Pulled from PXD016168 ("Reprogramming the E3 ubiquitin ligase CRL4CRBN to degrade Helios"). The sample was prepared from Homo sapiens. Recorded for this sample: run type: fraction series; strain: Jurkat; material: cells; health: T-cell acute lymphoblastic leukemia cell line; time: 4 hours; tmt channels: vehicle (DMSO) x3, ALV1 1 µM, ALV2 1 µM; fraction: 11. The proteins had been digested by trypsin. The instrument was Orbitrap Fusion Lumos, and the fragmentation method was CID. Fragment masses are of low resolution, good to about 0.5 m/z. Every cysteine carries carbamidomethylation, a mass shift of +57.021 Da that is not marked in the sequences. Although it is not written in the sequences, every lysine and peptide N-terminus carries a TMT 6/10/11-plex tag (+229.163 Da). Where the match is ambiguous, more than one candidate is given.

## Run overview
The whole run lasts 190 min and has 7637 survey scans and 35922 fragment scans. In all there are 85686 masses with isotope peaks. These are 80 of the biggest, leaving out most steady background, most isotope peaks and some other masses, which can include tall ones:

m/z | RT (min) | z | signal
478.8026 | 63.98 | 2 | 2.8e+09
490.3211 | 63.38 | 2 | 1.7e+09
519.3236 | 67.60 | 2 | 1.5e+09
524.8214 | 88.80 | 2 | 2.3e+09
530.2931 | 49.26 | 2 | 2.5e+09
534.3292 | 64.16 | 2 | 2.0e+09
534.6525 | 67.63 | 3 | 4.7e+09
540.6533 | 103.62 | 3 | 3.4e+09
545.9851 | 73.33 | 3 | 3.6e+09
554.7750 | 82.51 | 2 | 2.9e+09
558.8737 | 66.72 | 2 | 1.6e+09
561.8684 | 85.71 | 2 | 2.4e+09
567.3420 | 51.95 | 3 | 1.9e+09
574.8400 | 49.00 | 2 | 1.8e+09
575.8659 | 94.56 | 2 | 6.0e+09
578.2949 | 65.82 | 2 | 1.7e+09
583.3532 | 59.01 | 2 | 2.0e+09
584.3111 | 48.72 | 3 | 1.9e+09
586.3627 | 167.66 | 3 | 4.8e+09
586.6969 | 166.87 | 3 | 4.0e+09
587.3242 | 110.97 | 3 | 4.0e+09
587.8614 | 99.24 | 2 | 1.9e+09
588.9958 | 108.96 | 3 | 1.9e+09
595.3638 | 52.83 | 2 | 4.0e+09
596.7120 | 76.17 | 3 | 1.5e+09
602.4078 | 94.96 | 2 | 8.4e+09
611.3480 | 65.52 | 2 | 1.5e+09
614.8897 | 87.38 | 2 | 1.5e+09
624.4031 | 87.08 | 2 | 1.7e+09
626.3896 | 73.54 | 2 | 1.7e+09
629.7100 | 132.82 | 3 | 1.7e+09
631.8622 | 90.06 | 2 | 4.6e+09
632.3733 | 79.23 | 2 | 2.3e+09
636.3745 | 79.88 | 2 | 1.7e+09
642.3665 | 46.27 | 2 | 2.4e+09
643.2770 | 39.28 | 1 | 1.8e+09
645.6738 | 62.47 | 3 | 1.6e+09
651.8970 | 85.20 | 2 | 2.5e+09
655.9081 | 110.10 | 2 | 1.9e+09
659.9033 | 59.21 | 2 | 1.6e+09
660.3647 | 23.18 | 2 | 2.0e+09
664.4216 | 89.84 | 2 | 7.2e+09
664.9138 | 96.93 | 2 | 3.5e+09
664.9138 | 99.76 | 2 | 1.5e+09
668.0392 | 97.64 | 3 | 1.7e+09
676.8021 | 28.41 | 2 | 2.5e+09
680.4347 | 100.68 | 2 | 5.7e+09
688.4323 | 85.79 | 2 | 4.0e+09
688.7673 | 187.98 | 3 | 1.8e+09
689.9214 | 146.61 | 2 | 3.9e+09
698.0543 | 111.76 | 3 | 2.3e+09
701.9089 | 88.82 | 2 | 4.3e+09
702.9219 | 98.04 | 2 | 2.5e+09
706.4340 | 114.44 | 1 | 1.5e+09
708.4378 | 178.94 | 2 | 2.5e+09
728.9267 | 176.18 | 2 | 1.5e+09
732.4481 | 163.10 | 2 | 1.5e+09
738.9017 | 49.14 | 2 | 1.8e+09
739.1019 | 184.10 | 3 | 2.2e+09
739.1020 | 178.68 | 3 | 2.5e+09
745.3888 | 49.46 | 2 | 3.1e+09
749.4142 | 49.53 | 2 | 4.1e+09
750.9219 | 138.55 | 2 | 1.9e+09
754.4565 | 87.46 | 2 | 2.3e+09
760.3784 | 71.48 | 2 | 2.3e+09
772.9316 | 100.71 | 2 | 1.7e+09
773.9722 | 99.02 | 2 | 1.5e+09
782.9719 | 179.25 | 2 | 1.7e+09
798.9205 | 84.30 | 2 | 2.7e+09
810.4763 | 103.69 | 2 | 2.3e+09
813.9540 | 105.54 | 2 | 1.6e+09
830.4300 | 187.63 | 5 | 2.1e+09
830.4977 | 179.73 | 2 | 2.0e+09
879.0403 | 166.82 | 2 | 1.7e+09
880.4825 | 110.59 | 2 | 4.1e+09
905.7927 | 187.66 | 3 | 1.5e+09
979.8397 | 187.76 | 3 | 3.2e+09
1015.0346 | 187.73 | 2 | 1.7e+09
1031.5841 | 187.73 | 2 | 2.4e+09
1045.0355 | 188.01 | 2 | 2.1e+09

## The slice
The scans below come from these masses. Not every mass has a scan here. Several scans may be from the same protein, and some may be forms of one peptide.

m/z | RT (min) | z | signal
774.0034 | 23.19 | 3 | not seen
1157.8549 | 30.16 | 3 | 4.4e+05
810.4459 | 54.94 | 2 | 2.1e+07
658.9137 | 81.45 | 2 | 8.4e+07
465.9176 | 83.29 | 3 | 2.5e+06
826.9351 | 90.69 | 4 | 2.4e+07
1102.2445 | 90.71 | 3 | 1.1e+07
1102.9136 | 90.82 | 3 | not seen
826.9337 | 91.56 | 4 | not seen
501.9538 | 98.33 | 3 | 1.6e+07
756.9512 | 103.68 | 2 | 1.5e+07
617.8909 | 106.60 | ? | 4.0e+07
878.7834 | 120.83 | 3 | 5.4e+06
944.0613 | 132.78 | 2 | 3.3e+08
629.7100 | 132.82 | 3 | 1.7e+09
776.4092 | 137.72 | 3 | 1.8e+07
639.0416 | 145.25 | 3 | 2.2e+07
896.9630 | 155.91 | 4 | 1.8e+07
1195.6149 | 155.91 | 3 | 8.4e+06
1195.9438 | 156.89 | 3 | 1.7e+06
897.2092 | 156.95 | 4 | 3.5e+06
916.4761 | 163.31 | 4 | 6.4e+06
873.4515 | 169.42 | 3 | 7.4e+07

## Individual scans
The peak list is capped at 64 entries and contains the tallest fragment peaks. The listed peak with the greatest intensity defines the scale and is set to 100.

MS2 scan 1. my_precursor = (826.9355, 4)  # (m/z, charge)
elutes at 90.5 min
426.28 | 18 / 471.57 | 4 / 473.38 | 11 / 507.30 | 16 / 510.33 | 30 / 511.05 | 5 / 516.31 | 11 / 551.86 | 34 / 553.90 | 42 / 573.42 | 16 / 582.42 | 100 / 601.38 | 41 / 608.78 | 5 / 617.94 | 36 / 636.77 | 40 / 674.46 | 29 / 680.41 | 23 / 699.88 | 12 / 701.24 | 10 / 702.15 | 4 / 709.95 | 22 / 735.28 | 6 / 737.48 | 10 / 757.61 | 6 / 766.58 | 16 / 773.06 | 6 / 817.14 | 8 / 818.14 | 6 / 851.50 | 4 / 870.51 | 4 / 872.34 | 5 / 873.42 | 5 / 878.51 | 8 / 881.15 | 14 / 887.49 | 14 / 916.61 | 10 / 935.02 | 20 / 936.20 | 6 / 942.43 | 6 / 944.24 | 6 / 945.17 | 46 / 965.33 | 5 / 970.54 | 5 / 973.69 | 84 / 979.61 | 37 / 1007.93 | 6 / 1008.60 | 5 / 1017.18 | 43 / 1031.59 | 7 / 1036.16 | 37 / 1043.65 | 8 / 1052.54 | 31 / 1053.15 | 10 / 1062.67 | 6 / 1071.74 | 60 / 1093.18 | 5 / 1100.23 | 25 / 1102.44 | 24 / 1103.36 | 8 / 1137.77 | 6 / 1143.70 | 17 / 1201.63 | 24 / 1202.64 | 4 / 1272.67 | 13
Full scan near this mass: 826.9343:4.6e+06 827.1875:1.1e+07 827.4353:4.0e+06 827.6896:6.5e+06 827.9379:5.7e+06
Annotation:
mz,ion
426.28,b2-H2O or y6^2
473.38,y2
510.33,y8^2
516.31,b9^2
553.90,y9^2
573.42,b3
582.42,y10^2
617.94,y11^2
674.46,y12^2
680.41,b13^2
701.24,b5
702.15,b5 iso1
709.95,y13^2
735.28,y22^3
737.48,y5-NH3 or b15^2
766.58,y14^2
773.06,b16^2
817.14,y15^2
851.50,y6
878.51,b18-H2O^2
881.15,y16^2
887.49,b18^2
916.61,y17^2
935.02,b19-H2O^2
942.43,b8-H2O
944.24,b19^2
945.17,y18^2
970.54,b20-H2O^2
973.69,y19^2
979.61,b20^2
1017.18,y20^2
1031.59,b9
1036.16,b21^2
1043.65,y21-H2O^2
1052.54,y21^2
1062.67,b22-H2O^2
1071.74,b22^2
1093.18,y22-H2O^2
1100.23,b23^2
1102.44,b10 or y22^2
1137.77,y23^2
1143.70,b24^2
1201.63,b11
1202.64,b11 iso1
1272.67,b12
Call: VDEGAGDSAAVASGGAQTLALAGSPAPSGHPK, 99%
Source protein: Opioid growth factor receptor (OGFR, Q9NZT2)

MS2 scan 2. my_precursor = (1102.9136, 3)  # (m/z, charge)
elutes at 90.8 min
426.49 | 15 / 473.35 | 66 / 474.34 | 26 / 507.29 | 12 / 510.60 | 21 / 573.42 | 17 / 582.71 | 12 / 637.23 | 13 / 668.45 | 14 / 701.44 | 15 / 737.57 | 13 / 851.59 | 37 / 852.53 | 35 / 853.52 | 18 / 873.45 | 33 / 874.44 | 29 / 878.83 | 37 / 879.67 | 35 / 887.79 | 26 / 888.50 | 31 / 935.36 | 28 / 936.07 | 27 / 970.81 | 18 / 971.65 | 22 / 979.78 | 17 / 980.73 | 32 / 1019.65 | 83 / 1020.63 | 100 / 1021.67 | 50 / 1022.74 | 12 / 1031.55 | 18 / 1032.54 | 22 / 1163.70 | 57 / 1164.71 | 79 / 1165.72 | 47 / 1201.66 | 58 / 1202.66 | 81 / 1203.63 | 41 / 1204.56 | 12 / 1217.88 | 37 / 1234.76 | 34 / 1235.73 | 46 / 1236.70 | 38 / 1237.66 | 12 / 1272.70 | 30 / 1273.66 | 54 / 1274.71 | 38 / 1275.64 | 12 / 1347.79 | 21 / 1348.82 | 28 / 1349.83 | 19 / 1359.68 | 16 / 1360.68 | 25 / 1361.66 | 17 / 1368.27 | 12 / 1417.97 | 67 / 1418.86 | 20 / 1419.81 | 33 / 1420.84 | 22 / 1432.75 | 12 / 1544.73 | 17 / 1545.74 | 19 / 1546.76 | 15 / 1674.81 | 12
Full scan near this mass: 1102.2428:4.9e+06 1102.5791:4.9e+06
Annotation:
mz,ion
426.49,y6^2
473.35,y2
474.34,y2 iso1
510.60,y8^2
573.42,b3
701.44,b5
737.57,b15^2 or y5-NH3
851.59,y6
873.45,b7
887.79,b18^2
936.07,y18-H2O^2
970.81,b20-H2O^2
979.78,b20^2
1019.65,y8
1031.55,b9
1163.70,y10
1201.66,b11
1234.76,y11
1272.70,b12
1347.79,y12
1359.68,b13
1418.86,y13
1544.73,b16
1545.74,b16 iso1
Call: VDEGAGDSAAVASGGAQTLALAGSPAPSGHPK at M+2, 90%
Source protein: Opioid growth factor receptor (OGFR, Q9NZT2)

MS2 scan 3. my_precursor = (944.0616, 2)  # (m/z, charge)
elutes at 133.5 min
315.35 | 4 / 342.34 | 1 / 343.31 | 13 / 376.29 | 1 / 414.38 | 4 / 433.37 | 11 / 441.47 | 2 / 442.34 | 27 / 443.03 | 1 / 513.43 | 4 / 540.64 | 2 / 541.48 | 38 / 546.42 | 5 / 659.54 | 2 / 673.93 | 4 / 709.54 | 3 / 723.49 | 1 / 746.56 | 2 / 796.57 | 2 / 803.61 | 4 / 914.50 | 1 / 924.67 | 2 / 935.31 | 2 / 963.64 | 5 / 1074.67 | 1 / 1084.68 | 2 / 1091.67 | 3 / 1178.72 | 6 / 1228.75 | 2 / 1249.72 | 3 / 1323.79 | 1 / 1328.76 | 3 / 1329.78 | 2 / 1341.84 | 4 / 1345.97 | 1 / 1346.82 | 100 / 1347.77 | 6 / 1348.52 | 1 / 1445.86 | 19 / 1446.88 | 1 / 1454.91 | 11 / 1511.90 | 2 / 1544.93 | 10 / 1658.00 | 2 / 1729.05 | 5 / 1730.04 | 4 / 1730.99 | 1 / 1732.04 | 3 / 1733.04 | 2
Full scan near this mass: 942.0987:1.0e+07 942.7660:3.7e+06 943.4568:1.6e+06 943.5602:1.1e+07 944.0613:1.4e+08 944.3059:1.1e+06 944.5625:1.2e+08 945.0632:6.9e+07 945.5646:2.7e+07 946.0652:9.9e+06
Annotation:
mz,ion
315.35,a1
343.31,b1
376.29,y1
414.38,a2
433.37,y2
442.34,b2
513.43,a3
541.48,b3
546.42,y3
659.54,y4
673.93,y11^2
709.54,b5
746.56,y5
796.57,b6
803.61,y6
924.67,b7
935.31,parent-H2O^2
963.64,y7
1074.67,y8-NH3
1084.68,b8
1091.67,y8
1178.72,y9
1228.75,b10
1249.72,y10
1323.79,b11-H2O
1328.76,y11-H2O
1341.84,b11
1346.82,y11
1347.77,y11 iso1
1445.86,y12
1446.88,y12 iso1
1454.91,b12
1511.90,b13
1544.93,y13
Call: LVVPASQCGSLIGK, 99%
Source protein: Poly(rC)-binding protein 2 (PCBP2, Q15366) (or a close relative)

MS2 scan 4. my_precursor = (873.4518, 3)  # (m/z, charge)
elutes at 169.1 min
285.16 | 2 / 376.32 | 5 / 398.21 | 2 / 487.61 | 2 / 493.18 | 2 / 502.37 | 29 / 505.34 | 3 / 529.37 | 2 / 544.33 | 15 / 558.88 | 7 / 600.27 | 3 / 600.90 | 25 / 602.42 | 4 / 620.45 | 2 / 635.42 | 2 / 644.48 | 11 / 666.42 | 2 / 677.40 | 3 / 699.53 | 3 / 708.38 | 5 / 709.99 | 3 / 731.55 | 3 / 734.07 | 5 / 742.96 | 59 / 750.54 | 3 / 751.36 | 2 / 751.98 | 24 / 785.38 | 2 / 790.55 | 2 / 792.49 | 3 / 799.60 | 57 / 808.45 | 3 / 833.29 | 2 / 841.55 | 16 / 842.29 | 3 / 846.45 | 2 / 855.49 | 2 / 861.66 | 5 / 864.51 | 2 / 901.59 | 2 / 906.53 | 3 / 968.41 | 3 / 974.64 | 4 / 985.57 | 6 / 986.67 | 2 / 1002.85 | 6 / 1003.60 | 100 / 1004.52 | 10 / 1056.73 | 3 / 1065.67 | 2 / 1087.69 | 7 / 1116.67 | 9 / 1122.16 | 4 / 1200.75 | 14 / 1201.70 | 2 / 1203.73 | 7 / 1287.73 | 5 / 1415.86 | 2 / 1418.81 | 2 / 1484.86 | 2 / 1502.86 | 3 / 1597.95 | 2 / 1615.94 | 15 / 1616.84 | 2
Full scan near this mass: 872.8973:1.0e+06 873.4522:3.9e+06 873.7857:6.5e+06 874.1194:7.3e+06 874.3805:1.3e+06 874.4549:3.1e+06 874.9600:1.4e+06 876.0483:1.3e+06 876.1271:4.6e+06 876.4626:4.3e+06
Annotation:
mz,ion
376.32,y1
502.37,y7^2
505.34,y2
529.37,b3
544.33,b8^2
558.88,y8^2
600.90,b9^2
620.45,y3
635.42,b10-H2O^2
644.48,b10^2
677.40,y4
699.53,b11-H2O^2
708.38,b11^2
709.99,y11^2
731.55,b5
742.96,b12-H2O^2
751.98,b12^2
792.49,y5
799.60,b13-H2O^2
808.45,b13^2
906.53,y6
974.64,b7
985.57,y7-H2O
986.67,y7-H2O iso1
1003.60,y7
1004.52,y7 iso1
1087.69,b8
1116.67,y8
1200.75,b9
1201.70,b9 iso1
1203.73,y9
1287.73,b10
1415.86,b11
1418.81,y11
1484.86,b12-H2O
1502.86,b12
1615.94,b13
1616.84,b13 iso1
Call: EGIAMDQLLSQSLPNDGDEK, 99%
Source protein: Programmed cell death protein 2-like (PDCD2L, Q9BRP1)

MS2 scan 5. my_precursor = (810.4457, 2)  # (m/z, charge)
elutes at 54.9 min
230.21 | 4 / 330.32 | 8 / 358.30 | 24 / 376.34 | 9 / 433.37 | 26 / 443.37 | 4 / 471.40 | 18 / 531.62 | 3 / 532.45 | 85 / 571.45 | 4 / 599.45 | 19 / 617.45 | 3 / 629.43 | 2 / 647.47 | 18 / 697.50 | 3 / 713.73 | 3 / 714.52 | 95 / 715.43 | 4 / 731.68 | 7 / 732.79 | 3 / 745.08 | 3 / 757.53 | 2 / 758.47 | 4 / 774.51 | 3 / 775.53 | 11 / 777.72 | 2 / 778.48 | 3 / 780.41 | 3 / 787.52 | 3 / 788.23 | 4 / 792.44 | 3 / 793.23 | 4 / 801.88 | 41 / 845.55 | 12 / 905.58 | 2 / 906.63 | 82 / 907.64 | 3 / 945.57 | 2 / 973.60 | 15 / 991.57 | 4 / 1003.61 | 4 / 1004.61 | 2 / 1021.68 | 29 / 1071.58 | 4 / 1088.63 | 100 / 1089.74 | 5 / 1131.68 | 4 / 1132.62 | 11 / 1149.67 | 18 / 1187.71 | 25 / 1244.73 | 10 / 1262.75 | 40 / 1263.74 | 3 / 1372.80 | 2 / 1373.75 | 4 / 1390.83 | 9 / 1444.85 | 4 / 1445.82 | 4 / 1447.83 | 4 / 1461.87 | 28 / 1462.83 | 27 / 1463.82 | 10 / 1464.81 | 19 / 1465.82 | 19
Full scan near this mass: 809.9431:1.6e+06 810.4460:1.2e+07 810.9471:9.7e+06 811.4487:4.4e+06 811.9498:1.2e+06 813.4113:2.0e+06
Annotation:
mz,ion
330.32,a1
358.30,b1
376.34,y1
433.37,y2
443.37,a2
471.40,b2
532.45,y3
571.45,a3
599.45,b3
629.43,y4-H2O
647.47,y4
697.50,b4-NH3
714.52,b4
715.43,b4 iso1
757.53,y5-H2O
758.47,y5-NH3
775.53,y5
801.88,parent-H2O^2
845.55,b5
906.63,y6
907.64,y6 iso1
945.57,a6
973.60,b6
1003.61,y7-H2O
1021.68,y7
1071.58,b7-NH3
1088.63,b7
1089.74,b7 iso1
1131.68,y8-H2O
1132.62,y8-NH3
1149.67,y8
1187.71,b8
1244.73,b9
1262.75,y9
1263.74,y9 iso1
Call: QLQDMQDVGK, 99%
Source protein: E3 ubiquitin-protein ligase MIB1 (MIB1, Q86YT6)

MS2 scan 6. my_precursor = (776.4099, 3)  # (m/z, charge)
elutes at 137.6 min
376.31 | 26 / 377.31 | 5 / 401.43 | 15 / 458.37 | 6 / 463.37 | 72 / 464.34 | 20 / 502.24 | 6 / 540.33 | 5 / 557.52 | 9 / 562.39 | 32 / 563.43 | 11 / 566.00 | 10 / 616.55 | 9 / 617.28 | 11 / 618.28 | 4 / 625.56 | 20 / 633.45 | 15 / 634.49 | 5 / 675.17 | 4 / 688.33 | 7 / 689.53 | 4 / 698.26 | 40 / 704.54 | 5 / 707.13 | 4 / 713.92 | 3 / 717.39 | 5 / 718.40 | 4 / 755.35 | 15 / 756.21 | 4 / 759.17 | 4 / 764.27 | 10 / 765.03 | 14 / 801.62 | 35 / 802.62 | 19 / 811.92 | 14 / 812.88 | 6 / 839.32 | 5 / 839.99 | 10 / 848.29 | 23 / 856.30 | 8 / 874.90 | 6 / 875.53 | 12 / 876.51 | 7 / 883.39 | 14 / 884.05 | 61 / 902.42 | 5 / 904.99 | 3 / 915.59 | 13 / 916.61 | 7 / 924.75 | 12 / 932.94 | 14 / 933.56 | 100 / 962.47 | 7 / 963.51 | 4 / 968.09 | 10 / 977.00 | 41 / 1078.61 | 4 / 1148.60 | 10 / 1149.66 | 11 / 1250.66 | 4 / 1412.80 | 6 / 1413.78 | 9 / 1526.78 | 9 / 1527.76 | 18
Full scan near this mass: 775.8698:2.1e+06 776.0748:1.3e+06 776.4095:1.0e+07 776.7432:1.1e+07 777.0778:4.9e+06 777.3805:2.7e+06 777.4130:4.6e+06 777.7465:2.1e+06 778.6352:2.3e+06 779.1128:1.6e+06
Annotation:
mz,ion
376.31,y1
377.31,y1 iso1
401.43,y6^2
463.37,y2
464.34,y2 iso1
557.52,b3
562.39,y3
563.43,y3 iso1
566.00,b8-H2O^2
625.56,b9^2
633.45,y4
634.49,y4 iso1
698.26,b10-H2O^2
704.54,y5
707.13,b10^2
717.39,b4
755.35,b11-H2O^2 or b11-NH3^2
764.27,b11^2
801.62,y6
802.62,y6 iso1
848.29,b13^2
875.53,b6
876.51,b6 iso1
883.39,b14^2
915.59,y7
916.61,y7 iso1
932.94,b15^2
962.47,b7
963.51,b7 iso1
1078.61,y8
1148.60,b8
1412.80,b10
1526.78,b11
Call: VEVCGTSWTYNPAAVSK, 99%
Source protein: E3 ubiquitin-protein ligase MIB1 (MIB1, Q86YT6)

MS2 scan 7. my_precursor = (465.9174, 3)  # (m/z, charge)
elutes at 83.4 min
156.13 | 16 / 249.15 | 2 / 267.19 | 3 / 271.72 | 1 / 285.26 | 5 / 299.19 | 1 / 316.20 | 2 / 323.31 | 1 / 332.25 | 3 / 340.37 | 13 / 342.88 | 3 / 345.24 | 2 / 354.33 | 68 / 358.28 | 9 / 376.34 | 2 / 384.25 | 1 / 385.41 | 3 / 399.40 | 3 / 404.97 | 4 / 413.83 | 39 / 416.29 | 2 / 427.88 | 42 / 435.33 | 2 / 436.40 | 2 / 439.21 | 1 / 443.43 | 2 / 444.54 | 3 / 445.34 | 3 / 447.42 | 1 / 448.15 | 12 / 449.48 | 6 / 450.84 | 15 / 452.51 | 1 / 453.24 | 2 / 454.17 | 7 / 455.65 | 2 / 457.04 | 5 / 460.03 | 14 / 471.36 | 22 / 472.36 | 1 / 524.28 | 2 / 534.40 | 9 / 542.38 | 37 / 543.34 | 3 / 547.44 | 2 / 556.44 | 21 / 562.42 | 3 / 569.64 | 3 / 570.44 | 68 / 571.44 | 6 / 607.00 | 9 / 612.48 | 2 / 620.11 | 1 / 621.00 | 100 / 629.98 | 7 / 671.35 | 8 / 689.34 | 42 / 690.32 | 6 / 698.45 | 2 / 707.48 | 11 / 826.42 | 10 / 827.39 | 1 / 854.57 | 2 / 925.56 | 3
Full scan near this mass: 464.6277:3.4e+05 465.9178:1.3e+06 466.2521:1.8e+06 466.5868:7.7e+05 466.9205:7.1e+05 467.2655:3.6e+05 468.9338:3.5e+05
Annotation:
mz,ion
156.13,y1
267.19,y2-H2O
285.26,y2
354.33,b4^2
358.28,b1
413.83,y6^2
427.88,b5^2
443.43,a2
460.03,parent-H2O^3
471.36,b2
472.36,b2 iso1
542.38,y4 or a3
556.44,b7^2
570.44,b3
571.44,b3 iso1
621.00,b8^2
671.35,y5-H2O
689.34,y5
690.32,y5 iso1
707.48,b4
826.42,y6
827.39,y6 iso1
854.57,b5
Call: QLVHFAWEH, 99%
Source protein: Opioid growth factor receptor (OGFR, Q9NZT2)

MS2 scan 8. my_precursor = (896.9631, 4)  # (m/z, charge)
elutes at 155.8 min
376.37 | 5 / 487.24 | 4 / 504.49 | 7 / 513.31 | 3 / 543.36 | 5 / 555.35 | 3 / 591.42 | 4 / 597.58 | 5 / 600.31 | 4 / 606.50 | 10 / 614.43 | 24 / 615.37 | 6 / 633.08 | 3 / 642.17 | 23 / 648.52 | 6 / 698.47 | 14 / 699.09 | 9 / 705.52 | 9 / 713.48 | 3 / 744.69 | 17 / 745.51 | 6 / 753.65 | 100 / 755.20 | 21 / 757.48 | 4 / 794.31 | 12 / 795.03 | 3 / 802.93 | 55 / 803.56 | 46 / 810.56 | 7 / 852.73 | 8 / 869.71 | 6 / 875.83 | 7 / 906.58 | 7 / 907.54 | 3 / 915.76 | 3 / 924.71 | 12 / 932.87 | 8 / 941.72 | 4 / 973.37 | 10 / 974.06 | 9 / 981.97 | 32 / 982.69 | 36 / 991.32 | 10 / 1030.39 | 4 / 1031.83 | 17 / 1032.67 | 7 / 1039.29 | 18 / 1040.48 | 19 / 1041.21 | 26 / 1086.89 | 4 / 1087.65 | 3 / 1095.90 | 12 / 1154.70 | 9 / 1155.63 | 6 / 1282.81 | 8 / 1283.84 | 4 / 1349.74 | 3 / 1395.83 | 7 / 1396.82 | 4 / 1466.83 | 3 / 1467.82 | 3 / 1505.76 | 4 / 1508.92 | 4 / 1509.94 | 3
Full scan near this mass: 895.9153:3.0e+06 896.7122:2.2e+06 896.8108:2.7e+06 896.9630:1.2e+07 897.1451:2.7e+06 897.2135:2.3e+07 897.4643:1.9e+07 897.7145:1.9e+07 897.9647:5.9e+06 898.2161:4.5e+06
Annotation:
mz,ion
376.37,y1
504.49,y2
543.36,b3
591.42,y3
606.50,b10^2
614.43,b4
615.37,b4 iso1
642.17,b11^2
648.52,y4
698.47,b12^2
705.52,y5
753.65,y12^2
755.20,b13^2
802.93,y13^2
810.56,b6
852.73,y14^2
869.71,b15^2
924.71,b7 or y16^2
932.87,b17-H2O^2
941.72,b17^2
981.97,y17^2
991.32,b18^2
1031.83,b19-H2O^2
1039.29,y18^2
1040.48,b19^2
1095.90,y19^2
1154.70,b9
1155.63,b9 iso1
1282.81,b11
1395.83,b12
1396.82,b12 iso1
1505.76,y12
1508.92,b13
1509.94,b13 iso1
Call: AELAPVNTEGALLDNGSVVPNCDISNGGSQK, 99%
Source protein: Zinc finger CCHC domain-containing protein 8 (ZCCHC8, Q6NZY4)

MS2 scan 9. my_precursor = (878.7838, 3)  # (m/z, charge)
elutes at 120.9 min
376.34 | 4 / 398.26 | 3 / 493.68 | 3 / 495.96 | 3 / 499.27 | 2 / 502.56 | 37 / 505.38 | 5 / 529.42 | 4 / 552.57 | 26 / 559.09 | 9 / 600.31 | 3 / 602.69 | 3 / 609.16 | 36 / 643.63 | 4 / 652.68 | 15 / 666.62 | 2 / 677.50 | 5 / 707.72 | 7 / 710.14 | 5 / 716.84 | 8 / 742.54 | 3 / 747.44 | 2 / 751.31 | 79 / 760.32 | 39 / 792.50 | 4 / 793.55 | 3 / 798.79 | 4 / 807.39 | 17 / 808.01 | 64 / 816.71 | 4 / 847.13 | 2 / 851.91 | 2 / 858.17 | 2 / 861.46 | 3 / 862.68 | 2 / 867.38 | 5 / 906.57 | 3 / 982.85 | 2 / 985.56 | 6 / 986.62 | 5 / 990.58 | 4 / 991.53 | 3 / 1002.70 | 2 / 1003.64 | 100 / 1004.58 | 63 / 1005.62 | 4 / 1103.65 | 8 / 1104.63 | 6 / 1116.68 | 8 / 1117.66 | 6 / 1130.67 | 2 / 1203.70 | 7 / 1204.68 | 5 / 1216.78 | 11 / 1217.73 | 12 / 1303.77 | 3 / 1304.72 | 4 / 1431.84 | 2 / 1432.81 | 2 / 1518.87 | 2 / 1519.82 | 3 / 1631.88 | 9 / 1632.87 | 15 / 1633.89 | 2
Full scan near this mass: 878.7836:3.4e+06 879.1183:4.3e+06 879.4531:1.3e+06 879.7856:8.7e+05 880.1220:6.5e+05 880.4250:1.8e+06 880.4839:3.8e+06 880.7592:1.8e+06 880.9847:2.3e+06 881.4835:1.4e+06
Against scan 4, this peptide measures about 16.00 Da heavier. Shared peaks include that scan's y5, y6, y7, y7^2, y8, y8^2, y9 and y11^2. Shifted by that mass, divided by the ion's charge: that scan's b5 to 747.44, b7 to 990.58, b8 to 1103.65, b8^2 to 552.57, b9 to 1216.78.
Annotation:
mz,ion
376.34,y1
398.26,b2-H2O
502.56,y7^2
505.38,y2
529.42,b3
552.57,b8^2
559.09,y8^2
600.31,b4
609.16,b9^2
643.63,b10-H2O^2
652.68,b10^2
677.50,y4
710.14,y11^2
716.84,b11^2
747.44,b5
751.31,b12-H2O^2
760.32,b12^2
792.50,y5
807.39,b13-H2O^2
816.71,b13^2
906.57,y6
985.56,y7-H2O
990.58,b7
991.53,b7 iso1
1003.64,y7
1004.58,y7 iso1
1103.65,b8
1104.63,b8 iso1
1116.68,y8
1117.66,y8 iso1
1203.70,y9
1204.68,y9 iso1
1216.78,b9
1303.77,b10
1431.84,b11
1432.81,b11 iso1
1518.87,b12
1631.88,b13
Call: EGIAM[Oxidation]DQLLSQSLPNDGDEK, 99%
Source protein: Programmed cell death protein 2-like (PDCD2L, Q9BRP1)

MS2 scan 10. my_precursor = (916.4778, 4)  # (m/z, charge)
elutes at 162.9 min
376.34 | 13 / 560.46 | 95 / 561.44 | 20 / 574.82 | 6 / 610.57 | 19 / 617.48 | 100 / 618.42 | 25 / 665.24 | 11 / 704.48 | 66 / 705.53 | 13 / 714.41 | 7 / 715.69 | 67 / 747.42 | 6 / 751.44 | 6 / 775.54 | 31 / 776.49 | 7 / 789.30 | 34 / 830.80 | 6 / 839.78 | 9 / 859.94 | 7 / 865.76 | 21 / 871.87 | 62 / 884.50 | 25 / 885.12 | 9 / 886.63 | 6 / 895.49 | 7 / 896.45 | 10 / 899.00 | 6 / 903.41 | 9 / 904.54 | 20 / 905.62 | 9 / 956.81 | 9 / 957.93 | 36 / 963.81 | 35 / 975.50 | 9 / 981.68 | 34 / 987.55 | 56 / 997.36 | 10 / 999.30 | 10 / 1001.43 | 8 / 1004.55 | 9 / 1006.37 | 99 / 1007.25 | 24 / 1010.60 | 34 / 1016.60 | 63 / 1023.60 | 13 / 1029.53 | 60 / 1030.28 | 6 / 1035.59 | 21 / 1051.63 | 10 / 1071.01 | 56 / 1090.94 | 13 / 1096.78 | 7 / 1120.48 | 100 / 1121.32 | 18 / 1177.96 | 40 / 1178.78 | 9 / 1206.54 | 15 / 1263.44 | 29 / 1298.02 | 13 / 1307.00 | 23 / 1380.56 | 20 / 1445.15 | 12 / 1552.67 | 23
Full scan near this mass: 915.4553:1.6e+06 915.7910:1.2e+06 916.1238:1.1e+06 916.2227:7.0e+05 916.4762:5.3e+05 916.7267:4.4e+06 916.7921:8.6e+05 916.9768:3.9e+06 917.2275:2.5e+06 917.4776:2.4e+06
Annotation:
mz,ion
376.34,y1
560.46,y3
561.44,y3 iso1
574.82,b9^2
610.57,b10^2
617.48,y4
618.42,y4 iso1
704.48,y5
705.53,y5 iso1
715.69,b12^2
775.54,y6
776.49,y6 iso1
789.30,b13^2
839.78,b14^2
885.12,y23^3
886.63,y7-H2O
895.49,b7-NH3
904.54,y7
905.62,y7 iso1
956.81,b16^2
1006.37,b17^2
1051.63,y8
1071.01,b18^2
1120.48,b19^2
1177.96,b20^2
1206.54,b21^2
1263.44,b22^2
1298.02,b23-H2O^2
1307.00,b23^2
1380.56,b24^2
1445.15,b25^2
1552.67,b28^2
Call: LVSQTGPVHAPIFTM[Oxidation]SVEVDGNSFEASGPSK, 99%
Source protein: Interleukin enhancer-binding factor 3 (ILF3, Q12906)

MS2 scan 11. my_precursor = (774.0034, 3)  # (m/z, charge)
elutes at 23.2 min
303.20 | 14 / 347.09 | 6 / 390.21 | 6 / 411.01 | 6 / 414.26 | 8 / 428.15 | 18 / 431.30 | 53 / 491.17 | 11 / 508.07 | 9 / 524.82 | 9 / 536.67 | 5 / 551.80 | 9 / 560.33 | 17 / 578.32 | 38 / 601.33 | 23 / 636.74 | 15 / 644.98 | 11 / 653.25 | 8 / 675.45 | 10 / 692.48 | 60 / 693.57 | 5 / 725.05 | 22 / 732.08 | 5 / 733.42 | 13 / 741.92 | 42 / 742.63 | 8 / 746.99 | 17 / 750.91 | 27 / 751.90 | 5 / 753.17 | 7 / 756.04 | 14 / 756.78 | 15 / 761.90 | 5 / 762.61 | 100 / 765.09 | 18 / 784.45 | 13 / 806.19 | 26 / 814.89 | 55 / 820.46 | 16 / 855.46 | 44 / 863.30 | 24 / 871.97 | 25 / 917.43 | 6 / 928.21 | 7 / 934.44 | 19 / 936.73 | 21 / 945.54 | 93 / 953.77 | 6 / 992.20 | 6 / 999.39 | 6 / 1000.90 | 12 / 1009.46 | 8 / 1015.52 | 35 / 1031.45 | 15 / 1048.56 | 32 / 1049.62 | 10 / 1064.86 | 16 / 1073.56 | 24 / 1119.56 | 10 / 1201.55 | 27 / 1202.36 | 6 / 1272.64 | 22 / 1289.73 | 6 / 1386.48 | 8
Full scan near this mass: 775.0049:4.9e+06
Annotation:
mz,ion
303.20,y2
411.01,y6^2
414.26,y3-NH3
431.30,y3
524.82,y8^2
560.33,y9^2 or y4-H2O
578.32,y4
601.33,b8^2
636.74,b9^2
653.25,y11^2
675.45,y5-NH3
692.48,y5
693.57,y5 iso1
733.42,y12^2
741.92,b11-H2O^2
750.91,b11^2
784.45,b4
814.89,b12^2
820.46,y6
855.46,b5
871.97,b13^2
917.43,y7-NH3
934.44,y7
945.54,b14^2
1009.46,b15^2
1015.52,b6
1048.56,y8
1049.62,y8 iso1
1073.56,b16^2
1119.56,y9
1201.55,b8
1202.36,b8 iso1
1272.64,b9
1386.48,b10
Call: EYM[Oxidation]DACGEANNQNFQQR, 99%
Source protein: Zinc finger CCHC domain-containing protein 8 (ZCCHC8, Q6NZY4)

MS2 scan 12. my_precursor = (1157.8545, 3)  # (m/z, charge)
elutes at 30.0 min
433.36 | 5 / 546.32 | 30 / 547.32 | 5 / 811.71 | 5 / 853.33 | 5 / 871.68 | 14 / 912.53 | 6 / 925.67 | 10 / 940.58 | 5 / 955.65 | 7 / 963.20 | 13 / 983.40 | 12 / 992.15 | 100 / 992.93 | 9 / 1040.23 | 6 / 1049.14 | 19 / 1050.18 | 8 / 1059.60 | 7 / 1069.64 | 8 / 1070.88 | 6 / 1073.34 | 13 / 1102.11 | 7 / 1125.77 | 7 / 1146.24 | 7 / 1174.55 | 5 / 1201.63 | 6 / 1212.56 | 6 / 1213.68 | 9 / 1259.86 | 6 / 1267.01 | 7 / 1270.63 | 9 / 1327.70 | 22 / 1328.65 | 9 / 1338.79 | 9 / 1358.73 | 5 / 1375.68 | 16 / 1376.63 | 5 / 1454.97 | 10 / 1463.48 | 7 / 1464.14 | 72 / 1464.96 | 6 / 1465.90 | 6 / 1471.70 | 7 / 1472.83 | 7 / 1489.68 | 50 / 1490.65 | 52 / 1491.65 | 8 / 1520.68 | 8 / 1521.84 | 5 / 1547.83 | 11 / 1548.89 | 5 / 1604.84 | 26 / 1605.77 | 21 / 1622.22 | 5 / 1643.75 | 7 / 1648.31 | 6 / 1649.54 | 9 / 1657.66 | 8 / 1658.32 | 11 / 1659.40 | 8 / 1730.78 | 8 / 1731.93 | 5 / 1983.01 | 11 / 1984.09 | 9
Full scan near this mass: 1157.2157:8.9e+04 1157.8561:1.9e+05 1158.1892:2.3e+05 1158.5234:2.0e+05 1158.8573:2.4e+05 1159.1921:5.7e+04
Annotation:
mz,ion
433.36,y2
546.32,b4
547.32,b4 iso1
853.33,b7
871.68,y17^2
912.53,a8
925.67,b18-H2O^2
940.58,b8
955.65,y7
963.20,b19^2
992.15,y20^2
1040.23,y21-H2O^2
1049.14,y21^2
1069.64,y9
1073.34,b21^2
1212.56,b12
1213.68,y11
1270.63,y12
1327.70,y13
1328.65,y13 iso1
1338.79,y28^2
1358.73,b13-NH3
1375.68,b13
1376.63,b13 iso1
1464.14,y30^2
1471.70,b14-H2O
1472.83,y14-H2O
1489.68,b14
1490.65,y14
1491.65,y14 iso1
1547.83,y15
1604.84,y16
1605.77,y16 iso1
1643.75,b16
1730.78,b17
1731.93,b17 iso1
1983.01,y20
1984.09,y20 iso1
Call: SGGN[Deamidated]SYGSGGASYNPGSHGGYGGGSGGGSSYQGK, 90%
Source protein: Interleukin enhancer-binding factor 3 (ILF3, Q12906)

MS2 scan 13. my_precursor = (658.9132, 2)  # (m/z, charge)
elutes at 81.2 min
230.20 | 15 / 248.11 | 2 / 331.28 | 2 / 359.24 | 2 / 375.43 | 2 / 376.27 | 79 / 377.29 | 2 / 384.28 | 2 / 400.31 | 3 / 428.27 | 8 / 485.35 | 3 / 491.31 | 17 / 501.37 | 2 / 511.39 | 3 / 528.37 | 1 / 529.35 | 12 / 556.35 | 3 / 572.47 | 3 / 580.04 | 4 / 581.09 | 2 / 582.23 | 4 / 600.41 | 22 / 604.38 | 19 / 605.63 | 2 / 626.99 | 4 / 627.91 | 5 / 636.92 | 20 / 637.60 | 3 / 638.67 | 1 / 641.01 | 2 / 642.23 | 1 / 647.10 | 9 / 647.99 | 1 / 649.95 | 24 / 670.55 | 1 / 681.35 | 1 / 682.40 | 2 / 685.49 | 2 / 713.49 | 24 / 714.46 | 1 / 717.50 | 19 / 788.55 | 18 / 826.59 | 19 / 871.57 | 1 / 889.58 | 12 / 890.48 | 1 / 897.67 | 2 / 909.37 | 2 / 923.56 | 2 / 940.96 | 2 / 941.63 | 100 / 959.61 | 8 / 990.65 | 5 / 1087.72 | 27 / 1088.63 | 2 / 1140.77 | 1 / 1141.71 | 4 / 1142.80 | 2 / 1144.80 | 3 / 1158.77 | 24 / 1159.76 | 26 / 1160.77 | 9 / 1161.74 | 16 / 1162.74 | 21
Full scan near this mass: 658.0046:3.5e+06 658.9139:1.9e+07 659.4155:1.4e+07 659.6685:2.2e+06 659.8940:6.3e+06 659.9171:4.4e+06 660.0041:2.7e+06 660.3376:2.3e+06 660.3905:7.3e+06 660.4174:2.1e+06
Annotation:
mz,ion
376.27,y1
377.29,y1 iso1
400.31,a2
428.27,b2
491.31,y2
501.37,a3
511.39,b3-H2O
529.35,b3
572.47,a4
582.23,b4-H2O
600.41,b4
604.38,y3
649.95,parent-H2O^2
713.49,b5
714.46,b5 iso1
717.50,y4
788.55,y5
826.59,b6
889.58,y6
890.48,y6 iso1
941.63,b7
990.65,y7
Call: PTTALLDK, 99%
Source protein: Interleukin enhancer-binding factor 3 (ILF3, Q12906)

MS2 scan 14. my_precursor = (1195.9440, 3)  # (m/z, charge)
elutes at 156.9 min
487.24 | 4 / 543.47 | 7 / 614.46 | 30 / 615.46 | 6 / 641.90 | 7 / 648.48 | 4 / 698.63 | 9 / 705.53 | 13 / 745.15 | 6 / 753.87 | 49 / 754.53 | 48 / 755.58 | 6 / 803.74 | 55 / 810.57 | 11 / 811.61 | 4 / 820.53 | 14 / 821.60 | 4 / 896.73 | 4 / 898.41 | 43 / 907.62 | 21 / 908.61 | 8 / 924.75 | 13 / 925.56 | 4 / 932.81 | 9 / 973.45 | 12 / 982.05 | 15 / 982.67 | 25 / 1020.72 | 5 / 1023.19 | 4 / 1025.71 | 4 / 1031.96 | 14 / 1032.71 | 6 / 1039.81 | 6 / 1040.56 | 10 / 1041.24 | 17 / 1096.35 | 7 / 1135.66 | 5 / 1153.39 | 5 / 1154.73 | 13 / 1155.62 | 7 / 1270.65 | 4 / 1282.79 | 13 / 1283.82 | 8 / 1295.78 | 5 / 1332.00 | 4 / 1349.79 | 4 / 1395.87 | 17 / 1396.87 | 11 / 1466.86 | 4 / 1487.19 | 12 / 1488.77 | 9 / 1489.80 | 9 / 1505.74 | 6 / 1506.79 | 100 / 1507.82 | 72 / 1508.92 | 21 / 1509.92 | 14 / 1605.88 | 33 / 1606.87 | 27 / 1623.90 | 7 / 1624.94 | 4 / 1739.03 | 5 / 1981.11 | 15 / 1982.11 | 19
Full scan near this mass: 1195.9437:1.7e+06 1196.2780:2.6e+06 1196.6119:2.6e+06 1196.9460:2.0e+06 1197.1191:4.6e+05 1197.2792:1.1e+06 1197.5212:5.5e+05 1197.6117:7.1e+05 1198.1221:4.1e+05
Relative to scan 8, this peptide measures about 0.99 Da heavier. Shared peaks include that scan's b12, b12^2, b19^2, y4, y5, y12^2, y17^2 and y19^2.
Annotation:
mz,ion
543.47,b3
614.46,b4
615.46,b4 iso1
641.90,b11^2
648.48,y4
698.63,b12^2
705.53,y5
753.87,y12^2
803.74,y13^2
810.57,b6
811.61,b6 iso1
820.53,y6
821.60,y6 iso1
898.41,b16^2
907.62,y7 or b7-NH3
924.75,b7 or y16^2
932.81,b17-H2O^2
973.45,y17-NH3^2 or y17-H2O^2
982.05,y17^2
1020.72,y8
1025.71,b8
1039.81,y18^2
1040.56,b19^2
1096.35,y19^2
1135.66,y9
1154.73,b9
1155.62,b9 iso1
1282.79,b11
1295.78,y10
1395.87,b12
1396.87,b12 iso1
1487.19,y27^2
1488.77,y12-H2O
1506.79,y12
1507.82,y12 iso1
1605.88,y13
1606.87,y13 iso1
1623.90,b14
1624.94,b14 iso1
1981.11,b18
1982.11,b18 iso1
Call: AELAPVNTEGALLDNGSVVPNCDISN[Deamidated]GGSQK, 98%
Source protein: Zinc finger CCHC domain-containing protein 8 (ZCCHC8, Q6NZY4)

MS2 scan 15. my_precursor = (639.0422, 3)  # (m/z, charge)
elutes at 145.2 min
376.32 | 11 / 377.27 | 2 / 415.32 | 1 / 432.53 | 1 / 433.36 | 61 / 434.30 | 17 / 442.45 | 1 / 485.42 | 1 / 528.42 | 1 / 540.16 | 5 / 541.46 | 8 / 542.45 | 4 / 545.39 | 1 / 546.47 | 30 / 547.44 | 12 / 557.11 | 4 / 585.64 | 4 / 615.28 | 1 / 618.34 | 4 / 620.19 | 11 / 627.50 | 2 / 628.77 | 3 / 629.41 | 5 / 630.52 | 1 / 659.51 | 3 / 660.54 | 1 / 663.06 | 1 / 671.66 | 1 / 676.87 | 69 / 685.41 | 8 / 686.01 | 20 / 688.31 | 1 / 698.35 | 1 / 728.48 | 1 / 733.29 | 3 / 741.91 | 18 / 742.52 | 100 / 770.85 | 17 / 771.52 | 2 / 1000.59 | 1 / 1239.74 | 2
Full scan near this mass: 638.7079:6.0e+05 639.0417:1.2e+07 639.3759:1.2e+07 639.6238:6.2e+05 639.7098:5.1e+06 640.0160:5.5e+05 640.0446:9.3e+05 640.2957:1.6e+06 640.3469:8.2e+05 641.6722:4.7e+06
Annotation:
mz,ion
376.32,y1
377.27,y1 iso1
433.36,y2
434.30,y2 iso1
541.46,b3
546.47,y3
547.44,y3 iso1
557.11,b8^2
585.64,b9^2
620.19,b10-H2O^2
628.77,b10^2
659.51,y4
660.54,y4 iso1
676.87,b11-H2O^2 or b11-NH3^2
685.41,b11^2
741.91,b12^2
770.85,b13^2
Call: LVVPAS[Formyl]QCGSLIGK, 35%; alternatively another sequence or form, 65%
Source protein: Poly(rC)-binding protein 2 (PCBP2, Q15366) (or a close relative), if the peptide is right

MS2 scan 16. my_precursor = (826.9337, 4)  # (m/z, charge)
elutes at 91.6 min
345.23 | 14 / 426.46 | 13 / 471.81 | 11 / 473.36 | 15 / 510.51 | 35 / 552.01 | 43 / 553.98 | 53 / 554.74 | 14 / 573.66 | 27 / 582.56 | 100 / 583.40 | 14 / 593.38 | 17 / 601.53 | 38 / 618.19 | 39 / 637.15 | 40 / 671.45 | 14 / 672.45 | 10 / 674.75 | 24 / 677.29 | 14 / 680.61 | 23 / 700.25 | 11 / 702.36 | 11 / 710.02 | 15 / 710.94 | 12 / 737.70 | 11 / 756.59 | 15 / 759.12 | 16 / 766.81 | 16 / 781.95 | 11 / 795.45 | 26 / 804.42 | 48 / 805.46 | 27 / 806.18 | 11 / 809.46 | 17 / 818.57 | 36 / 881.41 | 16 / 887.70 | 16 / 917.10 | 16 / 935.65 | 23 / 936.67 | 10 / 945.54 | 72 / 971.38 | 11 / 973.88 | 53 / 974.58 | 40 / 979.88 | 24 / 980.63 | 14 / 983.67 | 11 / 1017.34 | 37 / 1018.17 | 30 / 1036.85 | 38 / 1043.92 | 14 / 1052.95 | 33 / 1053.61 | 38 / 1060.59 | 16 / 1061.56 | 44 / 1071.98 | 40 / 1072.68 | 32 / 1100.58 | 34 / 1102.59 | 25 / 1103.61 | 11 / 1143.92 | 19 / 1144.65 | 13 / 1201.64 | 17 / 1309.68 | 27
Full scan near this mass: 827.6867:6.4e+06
Same precursor as scan 1. Recurring here: scan 1's y8^2, y9^2, y10^2, y13^2, y16^2, y19^2, y20^2 and y21^2.
Annotation:
mz,ion
473.36,y2
510.51,y8^2
553.98,y9^2
582.56,y10^2
593.38,y3-NH3
702.36,y21^3
710.02,y13^2
881.41,y16^2
887.70,b18^2
973.88,y19^2
979.88,b20^2
1017.34,y20^2
1052.95,y21^2
1071.98,b22^2
1102.59,b10
1103.61,b10 iso1
1143.92,b24^2
1201.64,b11
Call: VDEGAGDSAAVASGGAQTLALAGSPAPSGHPK, 99%
Source protein: Opioid growth factor receptor (OGFR, Q9NZT2)

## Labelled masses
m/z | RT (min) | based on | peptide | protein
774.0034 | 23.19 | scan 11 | EYM[Oxidation]DACGEANNQNFQQR | ZCCHC8
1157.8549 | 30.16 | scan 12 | SGGN[Deamidated]SYGSGGASYNPGSHGGYGGGSGGGSSYQGK | ILF3
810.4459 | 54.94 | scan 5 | QLQDMQDVGK | MIB1
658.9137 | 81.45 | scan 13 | PTTALLDK | ILF3
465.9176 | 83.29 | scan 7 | QLVHFAWEH | OGFR
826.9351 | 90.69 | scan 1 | VDEGAGDSAAVASGGAQTLALAGSPAPSGHPK | OGFR
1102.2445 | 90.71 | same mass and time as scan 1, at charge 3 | VDEGAGDSAAVASGGAQTLALAGSPAPSGHPK | OGFR
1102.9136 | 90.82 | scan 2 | VDEGAGDSAAVASGGAQTLALAGSPAPSGHPK at M+2 | OGFR
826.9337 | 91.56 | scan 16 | VDEGAGDSAAVASGGAQTLALAGSPAPSGHPK | OGFR
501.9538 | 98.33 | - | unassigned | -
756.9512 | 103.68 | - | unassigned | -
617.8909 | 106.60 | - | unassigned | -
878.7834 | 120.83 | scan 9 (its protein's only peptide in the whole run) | EGIAM[Oxidation]DQLLSQSLPNDGDEK | PDCD2L (rests on one peptide)
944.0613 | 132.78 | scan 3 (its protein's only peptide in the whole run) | LVVPASQCGSLIGK | PCBP2 (or a close relative) (rests on one peptide)
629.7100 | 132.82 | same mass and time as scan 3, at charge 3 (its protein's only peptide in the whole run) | LVVPASQCGSLIGK | PCBP2 (or a close relative) (rests on one peptide)
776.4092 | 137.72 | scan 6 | VEVCGTSWTYNPAAVSK | MIB1
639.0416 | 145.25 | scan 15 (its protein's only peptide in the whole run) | LVVPAS[Formyl]QCGSLIGK (only a guess) | PCBP2 (or a close relative), if the peptide is right (rests on one peptide)
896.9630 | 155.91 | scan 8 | AELAPVNTEGALLDNGSVVPNCDISNGGSQK | ZCCHC8
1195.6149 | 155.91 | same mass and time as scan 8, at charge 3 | AELAPVNTEGALLDNGSVVPNCDISNGGSQK | ZCCHC8
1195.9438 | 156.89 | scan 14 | AELAPVNTEGALLDNGSVVPNCDISN[Deamidated]GGSQK | ZCCHC8
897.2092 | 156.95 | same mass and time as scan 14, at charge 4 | AELAPVNTEGALLDNGSVVPNCDISN[Deamidated]GGSQK | ZCCHC8
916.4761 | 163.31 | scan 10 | LVSQTGPVHAPIFTM[Oxidation]SVEVDGNSFEASGPSK | ILF3
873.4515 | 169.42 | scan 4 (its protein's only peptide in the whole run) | EGIAMDQLLSQSLPNDGDEK | PDCD2L (rests on one peptide)

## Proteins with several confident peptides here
- Scans 1, 2, 7 and 16: 2 peptides of Opioid growth factor receptor (OGFR, Q9NZT2). These scans cover residues 269-277 and 461-492 of its 677 residues.
- Scans 5 and 6: 2 peptides of E3 ubiquitin-protein ligase MIB1 (MIB1, Q86YT6). These scans cover residues 383-399 and 717-726 of its 1006 residues.
- Scans 8, 11 and 14: 2 peptides of Zinc finger CCHC domain-containing protein 8 (ZCCHC8, Q6NZY4). These scans cover residues 257-273 and 612-642 of its 707 residues.
- Scans 10, 12 and 13: 3 peptides of Interleukin enhancer-binding factor 3 (ILF3, Q12906). These scans cover residues 120-127, 420-450 and 816-849 of its 894 residues.